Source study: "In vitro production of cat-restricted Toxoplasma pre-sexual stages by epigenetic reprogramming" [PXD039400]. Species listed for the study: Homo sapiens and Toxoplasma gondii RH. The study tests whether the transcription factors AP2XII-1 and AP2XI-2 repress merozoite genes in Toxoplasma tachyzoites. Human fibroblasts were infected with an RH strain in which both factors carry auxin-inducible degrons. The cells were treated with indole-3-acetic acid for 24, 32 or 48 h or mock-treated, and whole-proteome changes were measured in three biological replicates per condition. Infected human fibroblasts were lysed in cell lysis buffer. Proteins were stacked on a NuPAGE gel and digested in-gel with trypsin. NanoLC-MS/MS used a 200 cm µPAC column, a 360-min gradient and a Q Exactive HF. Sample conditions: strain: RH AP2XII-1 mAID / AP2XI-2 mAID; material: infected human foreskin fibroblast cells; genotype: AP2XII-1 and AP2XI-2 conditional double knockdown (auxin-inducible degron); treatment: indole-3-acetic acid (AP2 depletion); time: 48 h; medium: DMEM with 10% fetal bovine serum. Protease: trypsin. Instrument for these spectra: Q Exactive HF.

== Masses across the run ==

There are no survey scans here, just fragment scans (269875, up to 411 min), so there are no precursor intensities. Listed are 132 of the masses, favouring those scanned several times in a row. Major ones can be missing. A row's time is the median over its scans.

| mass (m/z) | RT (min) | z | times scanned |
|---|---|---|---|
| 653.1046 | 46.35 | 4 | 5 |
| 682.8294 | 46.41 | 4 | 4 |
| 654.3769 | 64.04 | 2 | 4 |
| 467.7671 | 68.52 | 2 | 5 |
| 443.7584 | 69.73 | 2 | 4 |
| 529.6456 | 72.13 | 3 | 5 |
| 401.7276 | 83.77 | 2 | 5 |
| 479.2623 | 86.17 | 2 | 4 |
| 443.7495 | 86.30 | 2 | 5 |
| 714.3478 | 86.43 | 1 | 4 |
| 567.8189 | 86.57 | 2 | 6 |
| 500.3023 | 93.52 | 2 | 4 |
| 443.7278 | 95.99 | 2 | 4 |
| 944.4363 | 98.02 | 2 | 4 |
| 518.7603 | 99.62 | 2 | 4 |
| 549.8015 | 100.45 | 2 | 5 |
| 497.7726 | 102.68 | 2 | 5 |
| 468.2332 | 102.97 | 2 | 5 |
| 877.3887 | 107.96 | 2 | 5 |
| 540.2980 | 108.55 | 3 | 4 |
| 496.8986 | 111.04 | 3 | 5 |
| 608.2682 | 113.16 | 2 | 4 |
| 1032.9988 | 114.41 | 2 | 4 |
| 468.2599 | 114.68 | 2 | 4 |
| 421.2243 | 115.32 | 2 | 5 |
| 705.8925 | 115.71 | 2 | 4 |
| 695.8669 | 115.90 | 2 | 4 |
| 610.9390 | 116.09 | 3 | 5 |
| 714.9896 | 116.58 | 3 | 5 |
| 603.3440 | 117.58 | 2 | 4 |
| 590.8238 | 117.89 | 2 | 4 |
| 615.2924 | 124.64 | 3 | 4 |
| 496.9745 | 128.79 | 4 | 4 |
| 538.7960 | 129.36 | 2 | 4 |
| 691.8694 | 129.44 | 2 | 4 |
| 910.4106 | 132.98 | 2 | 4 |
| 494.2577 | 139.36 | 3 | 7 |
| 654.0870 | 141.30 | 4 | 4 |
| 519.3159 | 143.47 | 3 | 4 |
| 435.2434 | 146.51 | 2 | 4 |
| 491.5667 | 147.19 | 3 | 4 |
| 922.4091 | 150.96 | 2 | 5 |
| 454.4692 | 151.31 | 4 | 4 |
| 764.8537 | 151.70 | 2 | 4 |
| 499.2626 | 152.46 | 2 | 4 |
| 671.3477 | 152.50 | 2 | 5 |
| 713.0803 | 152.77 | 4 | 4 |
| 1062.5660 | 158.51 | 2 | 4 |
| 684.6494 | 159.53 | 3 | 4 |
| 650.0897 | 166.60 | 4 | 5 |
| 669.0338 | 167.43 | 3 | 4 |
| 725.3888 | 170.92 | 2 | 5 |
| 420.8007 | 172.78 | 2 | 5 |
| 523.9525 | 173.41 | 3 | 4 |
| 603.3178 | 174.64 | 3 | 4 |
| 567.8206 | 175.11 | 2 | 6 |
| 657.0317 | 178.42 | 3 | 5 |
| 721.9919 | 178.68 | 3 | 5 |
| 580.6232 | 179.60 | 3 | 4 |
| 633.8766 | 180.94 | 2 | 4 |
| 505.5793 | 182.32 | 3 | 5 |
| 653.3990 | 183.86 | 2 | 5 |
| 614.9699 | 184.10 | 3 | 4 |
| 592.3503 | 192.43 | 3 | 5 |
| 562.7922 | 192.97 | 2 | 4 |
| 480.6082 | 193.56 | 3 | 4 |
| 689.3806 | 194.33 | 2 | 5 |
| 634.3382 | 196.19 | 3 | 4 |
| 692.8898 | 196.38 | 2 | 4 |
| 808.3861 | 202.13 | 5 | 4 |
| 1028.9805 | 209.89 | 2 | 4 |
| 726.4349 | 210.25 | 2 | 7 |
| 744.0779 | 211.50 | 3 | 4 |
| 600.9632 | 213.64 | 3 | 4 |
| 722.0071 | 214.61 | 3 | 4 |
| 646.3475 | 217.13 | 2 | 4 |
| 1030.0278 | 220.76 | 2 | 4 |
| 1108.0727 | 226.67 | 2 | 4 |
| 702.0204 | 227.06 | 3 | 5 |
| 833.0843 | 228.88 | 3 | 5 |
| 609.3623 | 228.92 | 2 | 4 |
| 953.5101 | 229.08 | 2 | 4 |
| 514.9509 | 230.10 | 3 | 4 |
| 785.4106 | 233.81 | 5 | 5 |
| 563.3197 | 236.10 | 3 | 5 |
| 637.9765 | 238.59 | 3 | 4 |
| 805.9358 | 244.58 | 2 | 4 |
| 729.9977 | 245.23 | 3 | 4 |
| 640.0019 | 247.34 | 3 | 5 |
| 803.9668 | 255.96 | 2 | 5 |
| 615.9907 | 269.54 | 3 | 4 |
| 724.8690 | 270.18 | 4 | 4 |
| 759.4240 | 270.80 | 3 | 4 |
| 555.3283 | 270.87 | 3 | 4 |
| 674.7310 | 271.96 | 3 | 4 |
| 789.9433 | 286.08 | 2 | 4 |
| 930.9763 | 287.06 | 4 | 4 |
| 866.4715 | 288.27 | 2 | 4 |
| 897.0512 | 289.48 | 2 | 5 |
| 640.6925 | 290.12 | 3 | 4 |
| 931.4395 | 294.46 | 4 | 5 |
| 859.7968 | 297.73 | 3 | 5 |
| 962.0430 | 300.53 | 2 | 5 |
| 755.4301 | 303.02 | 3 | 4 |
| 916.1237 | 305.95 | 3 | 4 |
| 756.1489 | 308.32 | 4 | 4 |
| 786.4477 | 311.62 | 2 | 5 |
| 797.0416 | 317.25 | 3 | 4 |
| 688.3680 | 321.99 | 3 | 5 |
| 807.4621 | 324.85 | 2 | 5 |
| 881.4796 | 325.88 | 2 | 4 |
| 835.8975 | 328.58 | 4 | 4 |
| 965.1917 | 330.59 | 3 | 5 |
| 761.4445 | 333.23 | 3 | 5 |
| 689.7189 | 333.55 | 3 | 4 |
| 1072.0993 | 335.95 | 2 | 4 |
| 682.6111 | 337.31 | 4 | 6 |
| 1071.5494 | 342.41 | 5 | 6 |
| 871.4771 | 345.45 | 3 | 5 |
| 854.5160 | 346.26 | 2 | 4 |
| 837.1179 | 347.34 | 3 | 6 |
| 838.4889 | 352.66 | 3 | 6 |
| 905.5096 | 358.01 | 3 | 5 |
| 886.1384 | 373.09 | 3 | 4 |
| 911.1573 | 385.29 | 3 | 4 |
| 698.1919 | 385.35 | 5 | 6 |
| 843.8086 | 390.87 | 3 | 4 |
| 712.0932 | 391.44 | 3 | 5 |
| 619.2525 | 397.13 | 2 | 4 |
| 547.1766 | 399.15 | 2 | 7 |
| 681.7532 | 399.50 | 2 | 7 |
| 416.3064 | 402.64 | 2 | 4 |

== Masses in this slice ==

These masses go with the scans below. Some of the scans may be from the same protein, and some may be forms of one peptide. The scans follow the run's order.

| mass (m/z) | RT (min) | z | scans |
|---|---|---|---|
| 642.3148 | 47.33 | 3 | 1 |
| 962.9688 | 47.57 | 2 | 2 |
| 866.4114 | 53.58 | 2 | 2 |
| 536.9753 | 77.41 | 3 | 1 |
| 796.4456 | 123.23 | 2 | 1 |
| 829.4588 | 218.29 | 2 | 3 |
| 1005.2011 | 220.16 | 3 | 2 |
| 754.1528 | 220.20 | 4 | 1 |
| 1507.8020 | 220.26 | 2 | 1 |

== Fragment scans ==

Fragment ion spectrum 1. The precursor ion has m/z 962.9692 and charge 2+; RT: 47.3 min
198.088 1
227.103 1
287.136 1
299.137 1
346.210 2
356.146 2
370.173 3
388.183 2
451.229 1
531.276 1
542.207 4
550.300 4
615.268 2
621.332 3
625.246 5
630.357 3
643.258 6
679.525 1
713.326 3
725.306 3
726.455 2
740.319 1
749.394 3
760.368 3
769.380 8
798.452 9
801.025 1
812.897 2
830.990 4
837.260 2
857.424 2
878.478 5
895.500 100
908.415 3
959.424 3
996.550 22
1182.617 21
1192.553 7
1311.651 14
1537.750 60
Suggested sequence: GSAATPEEGETPPAGQVAQK - 0.90
Ions assigned:
198.088 1 b(3)-H2O
227.103 1 PE internal
287.136 1 b(4)
299.137 1 ?
346.210 2 y(3)
356.146 2 PEE internal
370.173 3 b(5)-H2O
388.183 2 b(5)
451.229 1 PPAGQ internal
531.276 1 ?
542.207 4 PEEGE internal
550.300 4 PPAGQV internal
615.268 2 ?
621.332 3 ?
625.246 5 ?
630.357 3 y(6)
643.258 6 PEEGET internal
679.525 1 ?
713.326 3 ?
725.306 3 b(8)-H2O
726.455 2 ?
740.319 1 ?
749.394 3 ?
760.368 3 y(15)-H2O^2+
769.380 8 y(15)^2+
798.452 9 y(8)
801.025 1 ?
812.897 2 ?
830.990 4 ?
837.260 2 ?
857.424 2 ?
878.478 5 y(9)-NH3
895.500 100 y(9)
908.415 3 ?
959.424 3 ?
996.550 22 y(10)
1182.617 21 y(12)
1192.553 7 ?
1311.651 14 y(13)
1537.750 60 y(15)

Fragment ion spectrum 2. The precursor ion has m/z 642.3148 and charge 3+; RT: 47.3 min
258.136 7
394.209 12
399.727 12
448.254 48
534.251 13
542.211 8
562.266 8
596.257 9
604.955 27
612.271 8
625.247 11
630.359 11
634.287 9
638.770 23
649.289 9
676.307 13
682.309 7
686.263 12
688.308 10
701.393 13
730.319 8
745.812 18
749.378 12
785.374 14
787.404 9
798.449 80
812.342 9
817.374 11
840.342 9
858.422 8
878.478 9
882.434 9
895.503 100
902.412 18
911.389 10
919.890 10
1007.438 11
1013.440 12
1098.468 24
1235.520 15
Same neutral mass as scan 1, in a different charge state and at about the same time. Shared peaks include that scan's y(6), y(8) and y(9).
Suggested sequence: GSAATPEEGETPPAGQVAQK - 0.60; something unlisted - 0.40
Ions assigned:
258.136 7 ?
394.209 12 ?
399.727 12 y(8)^2+
448.254 48 y(9)^2+
534.251 13 ?
542.211 8 PEEGE internal
562.266 8 ?
596.257 9 ?
604.955 27 ?
612.271 8 ?
625.247 11 ?
630.359 11 y(6)
634.287 9 ?
638.770 23 ?
649.289 9 ?
676.307 13 ?
682.309 7 ?
686.263 12 ?
688.308 10 ?
701.393 13 y(7)
730.319 8 ?
745.812 18 ?
749.378 12 ?
785.374 14 ?
787.404 9 ?
798.449 80 y(8)
812.342 9 ?
817.374 11 ?
840.342 9 ?
858.422 8 ?
878.478 9 y(9)-NH3
882.434 9 y(18)-NH3^2+
895.503 100 y(9)
902.412 18 ?
911.389 10 ?
919.890 10 ?
1007.438 11 ?
1013.440 12 ?
1098.468 24 ?
1235.520 15 ?

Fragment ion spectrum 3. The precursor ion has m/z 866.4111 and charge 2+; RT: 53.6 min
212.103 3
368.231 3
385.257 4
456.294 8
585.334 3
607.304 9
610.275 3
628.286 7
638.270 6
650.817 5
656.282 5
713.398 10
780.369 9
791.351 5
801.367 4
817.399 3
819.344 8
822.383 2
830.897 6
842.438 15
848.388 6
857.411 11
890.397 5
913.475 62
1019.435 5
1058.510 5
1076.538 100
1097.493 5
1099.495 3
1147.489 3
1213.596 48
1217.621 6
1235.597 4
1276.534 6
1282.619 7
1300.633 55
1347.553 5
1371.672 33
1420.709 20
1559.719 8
Suggested sequence: ATGMASHYAEQEAPLR - 0.99
Ions assigned:
212.103 3 b(3)-H2O
368.231 3 y(3)-NH3
385.257 4 y(3)
456.294 8 y(4)
585.334 3 y(5)
607.304 9 y(10)^2+
610.275 3 ?
628.286 7 a(7)
638.270 6 b(7)-H2O
650.817 5 y(11)^2+
656.282 5 b(7)
713.398 10 y(6)
780.369 9 y(14)^2+
791.351 5 a(8)
801.367 4 ?
817.399 3 ?
819.344 8 b(8)
822.383 2 y(15)-NH3^2+
830.897 6 y(15)^2+
842.438 15 y(7)
848.388 6 ?
857.411 11 prec-H2O^2+
890.397 5 b(9)
913.475 62 y(8)
1019.435 5 b(10)
1058.510 5 y(9)-H2O
1076.538 100 y(9)
1097.493 5 ?
1099.495 3 ?
1147.489 3 b(11)
1213.596 48 y(10)
1217.621 6 ?
1235.597 4 ?
1276.534 6 b(12)
1282.619 7 y(11)-H2O
1300.633 55 y(11)
1347.553 5 b(13)
1371.672 33 y(12)
1420.709 20 ?
1559.719 8 y(14)

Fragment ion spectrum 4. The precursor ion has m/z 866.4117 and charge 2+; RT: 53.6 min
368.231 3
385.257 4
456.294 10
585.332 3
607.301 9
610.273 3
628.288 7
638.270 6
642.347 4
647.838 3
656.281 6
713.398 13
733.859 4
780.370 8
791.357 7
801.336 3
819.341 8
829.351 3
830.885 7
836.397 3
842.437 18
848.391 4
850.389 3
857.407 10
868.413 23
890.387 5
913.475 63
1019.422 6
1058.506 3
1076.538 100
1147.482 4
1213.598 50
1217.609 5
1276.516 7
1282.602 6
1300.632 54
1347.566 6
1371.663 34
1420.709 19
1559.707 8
The same precursor as scan 3 and at about the same time. The peaks in common include scan 3's y(9), y(10), y(10)^2+, y(11), y(12), y(14), y(14)^2+ and y(15)^2+.
Suggested sequence: ATGMASHYAEQEAPLR - 0.99
Ions assigned:
368.231 3 y(3)-NH3
385.257 4 y(3)
456.294 10 y(4)
585.332 3 y(5)
607.301 9 y(10)^2+
610.273 3 ?
628.288 7 a(7)
638.270 6 b(7)-H2O
642.347 4 ?
647.838 3 ?
656.281 6 b(7)
713.398 13 y(6)
733.859 4 ?
780.370 8 y(14)^2+
791.357 7 ?
801.336 3 b(8)-H2O
819.341 8 b(8)
829.351 3 ?
830.885 7 y(15)^2+
836.397 3 ?
842.437 18 y(7)
848.391 4 ?
850.389 3 ?
857.407 10 prec-H2O^2+
868.413 23 ?
890.387 5 b(9)
913.475 63 y(8)
1019.422 6 b(10)
1058.506 3 ?
1076.538 100 y(9)
1147.482 4 b(11)
1213.598 50 y(10)
1217.609 5 ?
1276.516 7 b(12)
1282.602 6 y(11)-H2O
1300.632 54 y(11)
1347.566 6 b(13)
1371.663 34 y(12)
1420.709 19 ?
1559.707 8 y(14)

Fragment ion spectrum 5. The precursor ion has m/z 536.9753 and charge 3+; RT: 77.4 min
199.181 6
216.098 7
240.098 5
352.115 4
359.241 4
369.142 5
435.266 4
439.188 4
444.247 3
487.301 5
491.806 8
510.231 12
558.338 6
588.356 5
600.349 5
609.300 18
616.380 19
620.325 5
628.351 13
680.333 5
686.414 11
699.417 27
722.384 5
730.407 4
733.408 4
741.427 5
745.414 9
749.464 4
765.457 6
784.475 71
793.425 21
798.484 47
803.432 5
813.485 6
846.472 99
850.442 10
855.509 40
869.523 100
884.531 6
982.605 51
Suggested sequence: QQEAAVLAVVRPEAK - 0.90
Ions assigned:
199.181 6 ?
216.098 7 ?
240.098 5 b(2)-NH3
352.115 4 ?
359.241 4 ?
369.142 5 b(3)-NH3
435.266 4 y(8)^2+
439.188 4 ?
444.247 3 y(4)
487.301 5 ?
491.806 8 y(9)^2+
510.231 12 b(5)-H2O
558.338 6 ?
588.356 5 ?
600.349 5 y(5)
609.300 18 b(6)-H2O
616.380 19 ?
620.325 5 ?
628.351 13 ?
680.333 5 ?
686.414 11 ?
699.417 27 y(6)
722.384 5 b(7)-H2O
730.407 4 ?
733.408 4 ?
741.427 5 ?
745.414 9 ?
749.464 4 ?
765.457 6 ?
784.475 71 ?
793.425 21 b(8)-H2O
798.484 47 y(7)
803.432 5 ?
813.485 6 ?
846.472 99 ?
850.442 10 ?
855.509 40 ?
869.523 100 y(8)
884.531 6 ?
982.605 51 y(9)

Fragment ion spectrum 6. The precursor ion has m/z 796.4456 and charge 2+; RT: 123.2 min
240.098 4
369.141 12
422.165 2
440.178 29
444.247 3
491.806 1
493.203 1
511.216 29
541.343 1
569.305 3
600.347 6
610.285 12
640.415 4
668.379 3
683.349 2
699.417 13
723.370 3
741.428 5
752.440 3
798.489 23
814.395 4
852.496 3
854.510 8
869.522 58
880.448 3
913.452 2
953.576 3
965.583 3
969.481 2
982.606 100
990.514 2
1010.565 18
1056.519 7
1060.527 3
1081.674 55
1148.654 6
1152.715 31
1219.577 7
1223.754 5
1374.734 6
Compared with scan 5, this peptide measures about 17.03 Da lighter. The peaks in common include that scan's y(4), y(5), y(6), y(7), y(8), y(9) and y(9)^2+.
Suggested sequence: [Gln->pyro-Glu]-QQEAAVLAVVRPEAK - 0.99
Ions assigned:
240.098 4 b(2)
369.141 12 b(3)
422.165 2 b(4)-H2O
440.178 29 b(4)
444.247 3 y(4)
491.806 1 y(9)^2+
493.203 1 b(5)-H2O
511.216 29 b(5)
541.343 1 y(10)^2+
569.305 3 ?
600.347 6 y(5)
610.285 12 b(6)
640.415 4 ?
668.379 3 ?
683.349 2 ?
699.417 13 y(6)
723.370 3 b(7)
741.428 5 ?
752.440 3 ?
798.489 23 y(7)
814.395 4 ?
852.496 3 y(8)-NH3
854.510 8 ?
869.522 58 y(8)
880.448 3 ?
913.452 2 ?
953.576 3 ?
965.583 3 y(9)-NH3
969.481 2 ?
982.606 100 y(9)
990.514 2 ?
1010.565 18 ?
1056.519 7 ?
1060.527 3 ?
1081.674 55 y(10)
1148.654 6 b(11)
1152.715 31 y(11)
1219.577 7 ?
1223.754 5 y(12)
1374.734 6 b(13)

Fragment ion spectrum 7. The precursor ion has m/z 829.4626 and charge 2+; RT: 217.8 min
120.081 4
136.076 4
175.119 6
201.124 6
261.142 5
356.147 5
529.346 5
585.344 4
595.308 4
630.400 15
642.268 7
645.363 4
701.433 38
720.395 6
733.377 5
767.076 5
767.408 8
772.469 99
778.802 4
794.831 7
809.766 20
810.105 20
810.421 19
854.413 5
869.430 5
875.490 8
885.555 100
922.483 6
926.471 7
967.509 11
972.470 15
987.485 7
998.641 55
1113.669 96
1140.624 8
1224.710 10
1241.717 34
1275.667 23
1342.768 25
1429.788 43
Suggested sequence: EVSTQDLLAATALVAR - 0.99
Ions assigned:
120.081 4 ?
136.076 4 ?
175.119 6 y(1)
201.124 6 a(2)
261.142 5 ?
356.147 5 ?
529.346 5 y(5)
585.344 4 ?
595.308 4 ?
630.400 15 y(6)
642.268 7 b(6)-H2O
645.363 4 ?
701.433 38 y(7)
720.395 6 ?
733.377 5 ?
767.076 5 ?
767.408 8 ?
772.469 99 y(8)
778.802 4 ?
794.831 7 ?
809.766 20 ?
810.105 20 ?
810.421 19 ?
854.413 5 ?
869.430 5 b(8)-NH3
875.490 8 ?
885.555 100 y(9)
922.483 6 ?
926.471 7 ?
967.509 11 ?
972.470 15 ?
987.485 7 ?
998.641 55 y(10)
1113.669 96 y(11)
1140.624 8 ?
1224.710 10 y(12)-NH3
1241.717 34 y(12)
1275.667 23 ?
1342.768 25 y(13)
1429.788 43 y(14)

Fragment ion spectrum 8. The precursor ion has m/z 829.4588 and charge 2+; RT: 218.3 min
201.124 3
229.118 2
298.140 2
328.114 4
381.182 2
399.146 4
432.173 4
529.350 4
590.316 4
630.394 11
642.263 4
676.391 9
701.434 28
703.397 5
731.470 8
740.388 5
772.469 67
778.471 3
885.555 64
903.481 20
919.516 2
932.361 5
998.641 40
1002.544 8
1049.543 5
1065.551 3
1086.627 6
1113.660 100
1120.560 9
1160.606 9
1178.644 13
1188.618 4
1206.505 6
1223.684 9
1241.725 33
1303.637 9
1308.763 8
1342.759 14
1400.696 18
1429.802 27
The same precursor as scan 7. Shared peaks include scan 7's y(7), y(8), y(9), y(10), y(11), y(12), y(13) and y(14).
Suggested sequence: EVSTQDLLAATALVAR - 0.99
Ions assigned:
201.124 3 a(2)
229.118 2 b(2)
298.140 2 b(3)-H2O
328.114 4 ?
381.182 2 ?
399.146 4 ?
432.173 4 STQD internal
529.350 4 y(5)
590.316 4 ?
630.394 11 y(6)
642.263 4 b(6)-H2O
676.391 9 ?
701.434 28 y(7)
703.397 5 ?
731.470 8 ?
740.388 5 ?
772.469 67 y(8)
778.471 3 ?
885.555 64 y(9)
903.481 20 ?
919.516 2 ?
932.361 5 ?
998.641 40 y(10)
1002.544 8 ?
1049.543 5 ?
1065.551 3 ?
1086.627 6 ?
1113.660 100 y(11)
1120.560 9 ?
1160.606 9 ?
1178.644 13 ?
1188.618 4 ?
1206.505 6 ?
1223.684 9 ?
1241.725 33 y(12)
1303.637 9 ?
1308.763 8 ?
1342.759 14 y(13)
1400.696 18 ?
1429.802 27 y(14)

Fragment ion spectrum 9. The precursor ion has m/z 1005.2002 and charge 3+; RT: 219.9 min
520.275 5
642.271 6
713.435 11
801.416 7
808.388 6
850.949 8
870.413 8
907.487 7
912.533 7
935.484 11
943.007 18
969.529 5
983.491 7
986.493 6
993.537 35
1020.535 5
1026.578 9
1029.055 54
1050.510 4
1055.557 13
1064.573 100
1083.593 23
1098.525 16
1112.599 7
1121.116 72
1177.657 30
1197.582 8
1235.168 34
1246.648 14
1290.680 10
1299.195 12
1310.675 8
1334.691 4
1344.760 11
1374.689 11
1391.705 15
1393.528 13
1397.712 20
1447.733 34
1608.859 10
Suggested sequence: EVSTQDLLAATALVARPQVDTSNLSASQK - 0.99
Ions assigned:
520.275 5 y(5)
642.271 6 b(6)-H2O
713.435 11 ?
801.416 7 y(15)^2+
808.388 6 ?
850.949 8 y(16)^2+
870.413 8 ?
907.487 7 y(17)^2+
912.533 7 ?
935.484 11 y(9)
943.007 18 y(18)^2+
969.529 5 ?
983.491 7 ?
986.493 6 ?
993.537 35 y(19)^2+
1020.535 5 y(20)-NH3^2+
1026.578 9 ?
1029.055 54 y(20)^2+
1050.510 4 y(10)
1055.557 13 y(21)-H2O^2+
1064.573 100 y(21)^2+
1083.593 23 ?
1098.525 16 ?
1112.599 7 y(22)-NH3^2+
1121.116 72 y(22)^2+
1177.657 30 y(23)^2+
1197.582 8 ?
1235.168 34 y(24)^2+
1246.648 14 ?
1290.680 10 y(25)-NH3^2+
1299.195 12 y(25)^2+
1310.675 8 ?
1334.691 4 ?
1344.760 11 ?
1374.689 11 y(13)
1391.705 15 ?
1393.528 13 ?
1397.712 20 ?
1447.733 34 ?
1608.859 10 ?

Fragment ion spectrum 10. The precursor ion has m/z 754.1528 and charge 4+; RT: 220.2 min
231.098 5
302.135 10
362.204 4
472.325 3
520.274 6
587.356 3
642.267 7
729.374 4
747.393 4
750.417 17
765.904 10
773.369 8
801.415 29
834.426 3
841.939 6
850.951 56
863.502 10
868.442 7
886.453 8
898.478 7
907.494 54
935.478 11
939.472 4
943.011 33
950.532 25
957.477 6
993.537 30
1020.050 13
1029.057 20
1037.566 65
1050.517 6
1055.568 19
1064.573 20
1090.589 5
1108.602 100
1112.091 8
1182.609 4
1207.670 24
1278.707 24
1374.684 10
Same neutral mass as scan 9, in a different charge state and at about the same time. Recurring here: scan 9's y(13), y(15)^2+, y(16)^2+, y(17)^2+, y(18)^2+, y(19)^2+, y(20)^2+ and y(21)^2+.
Suggested sequence: EVSTQDLLAATALVARPQVDTSNLSASQK - 0.99
Ions assigned:
231.098 5 ?
302.135 10 ?
362.204 4 y(3)
472.325 3 ?
520.274 6 y(5)
587.356 3 ?
642.267 7 b(6)-H2O
729.374 4 ?
747.393 4 y(7)
750.417 17 ?
765.904 10 y(14)^2+
773.369 8 b(7)
801.415 29 y(15)^2+
834.426 3 y(8)
841.939 6 y(16)-H2O^2+
850.951 56 y(16)^2+
863.502 10 ?
868.442 7 b(8)-H2O
886.453 8 b(8)
898.478 7 y(17)-H2O^2+
907.494 54 y(17)^2+
935.478 11 y(9)
939.472 4 b(9)-H2O
943.011 33 y(18)^2+
950.532 25 ?
957.477 6 b(9)
993.537 30 y(19)^2+
1020.050 13 y(20)-H2O^2+
1029.057 20 y(20)^2+
1037.566 65 ?
1050.517 6 y(10)
1055.568 19 y(21)-H2O^2+
1064.573 20 y(21)^2+
1090.589 5 b(21)^2+
1108.602 100 ?
1112.091 8 ?
1182.609 4 b(12)-H2O
1207.670 24 ?
1278.707 24 ?
1374.684 10 y(13)

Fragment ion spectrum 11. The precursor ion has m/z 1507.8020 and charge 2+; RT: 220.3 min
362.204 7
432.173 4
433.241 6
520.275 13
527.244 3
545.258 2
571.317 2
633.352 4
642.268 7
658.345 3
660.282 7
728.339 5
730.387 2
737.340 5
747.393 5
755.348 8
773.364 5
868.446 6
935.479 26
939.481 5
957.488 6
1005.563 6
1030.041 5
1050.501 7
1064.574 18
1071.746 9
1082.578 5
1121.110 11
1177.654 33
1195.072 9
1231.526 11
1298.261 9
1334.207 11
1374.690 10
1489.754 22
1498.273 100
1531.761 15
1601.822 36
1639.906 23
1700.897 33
Suggested sequence: EVSTQDLLAATALVARPQVDTSNLSASQK isolated at M+1 - 0.99
Ions assigned:
362.204 7 y(3)
432.173 4 STQD internal
433.241 6 y(4)
520.275 13 y(5)
527.244 3 b(5)-H2O
545.258 2 b(5)
571.317 2 ?
633.352 4 y(6)
642.268 7 b(6)-H2O
658.345 3 ?
660.282 7 b(6)
728.339 5 ?
730.387 2 y(7)-NH3
737.340 5 ?
747.393 5 y(7)
755.348 8 b(7)-H2O
773.364 5 b(7)
868.446 6 b(8)-H2O
935.479 26 y(9)
939.481 5 b(9)-H2O
957.488 6 b(9)
1005.563 6 ?
1030.041 5 ?
1050.501 7 y(10)
1064.574 18 y(21)^2+
1071.746 9 ?
1082.578 5 ?
1121.110 11 y(22)^2+
1177.654 33 y(23)^2+
1195.072 9 ?
1231.526 11 ?
1298.261 9 ?
1334.207 11 ?
1374.690 10 y(13)
1489.754 22 ?
1498.273 100 prec-H2O^2+
1531.761 15 ?
1601.822 36 y(15)
1639.906 23 b(16)
1700.897 33 y(16)

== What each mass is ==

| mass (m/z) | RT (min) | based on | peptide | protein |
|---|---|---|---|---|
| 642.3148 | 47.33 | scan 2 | GSAATPEEGETPPAGQVAQK (uncertain) | FUSE-binding protein 2 / KH-type splicing regulatory protein (A0A7J6JZ78), if the peptide is right |
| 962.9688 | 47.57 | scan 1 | GSAATPEEGETPPAGQVAQK | FUSE-binding protein 2 / KH-type splicing regulatory protein (A0A7J6JZ78) |
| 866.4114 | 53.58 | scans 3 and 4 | ATGMASHYAEQEAPLR | FUSE-binding protein 2 / KH-type splicing regulatory protein (A0A7J6JZ78) |
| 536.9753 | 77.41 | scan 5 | QQEAAVLAVVRPEAK | FUSE-binding protein 2 / KH-type splicing regulatory protein (A0A7J6JZ78) |
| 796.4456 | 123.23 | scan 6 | [Gln->pyro-Glu]-QQEAAVLAVVRPEAK | FUSE-binding protein 2 / KH-type splicing regulatory protein (A0A7J6JZ78) |
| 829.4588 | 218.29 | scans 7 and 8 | EVSTQDLLAATALVAR | FUSE-binding protein 2 / KH-type splicing regulatory protein (A0A7J6JZ78) |
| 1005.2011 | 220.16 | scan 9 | EVSTQDLLAATALVARPQVDTSNLSASQK | FUSE-binding protein 2 / KH-type splicing regulatory protein (A0A7J6JZ78) |
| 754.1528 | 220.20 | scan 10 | EVSTQDLLAATALVARPQVDTSNLSASQK | FUSE-binding protein 2 / KH-type splicing regulatory protein (A0A7J6JZ78) |
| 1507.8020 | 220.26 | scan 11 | EVSTQDLLAATALVARPQVDTSNLSASQK isolated at M+1 | FUSE-binding protein 2 / KH-type splicing regulatory protein (A0A7J6JZ78) |

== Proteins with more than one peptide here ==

- Scans 1, 3, 4, 5, 6, 7, 8, 9, 10 and 11: 5 peptides of FUSE-binding protein 2 / KH-type splicing regulatory protein (TGRH88_055920, A0A7J6JZ78, Toxoplasma gondii). These scans cover residues 7-26, 42-70 and 84-114 of its 941 residues. Scan 2 may belong here too.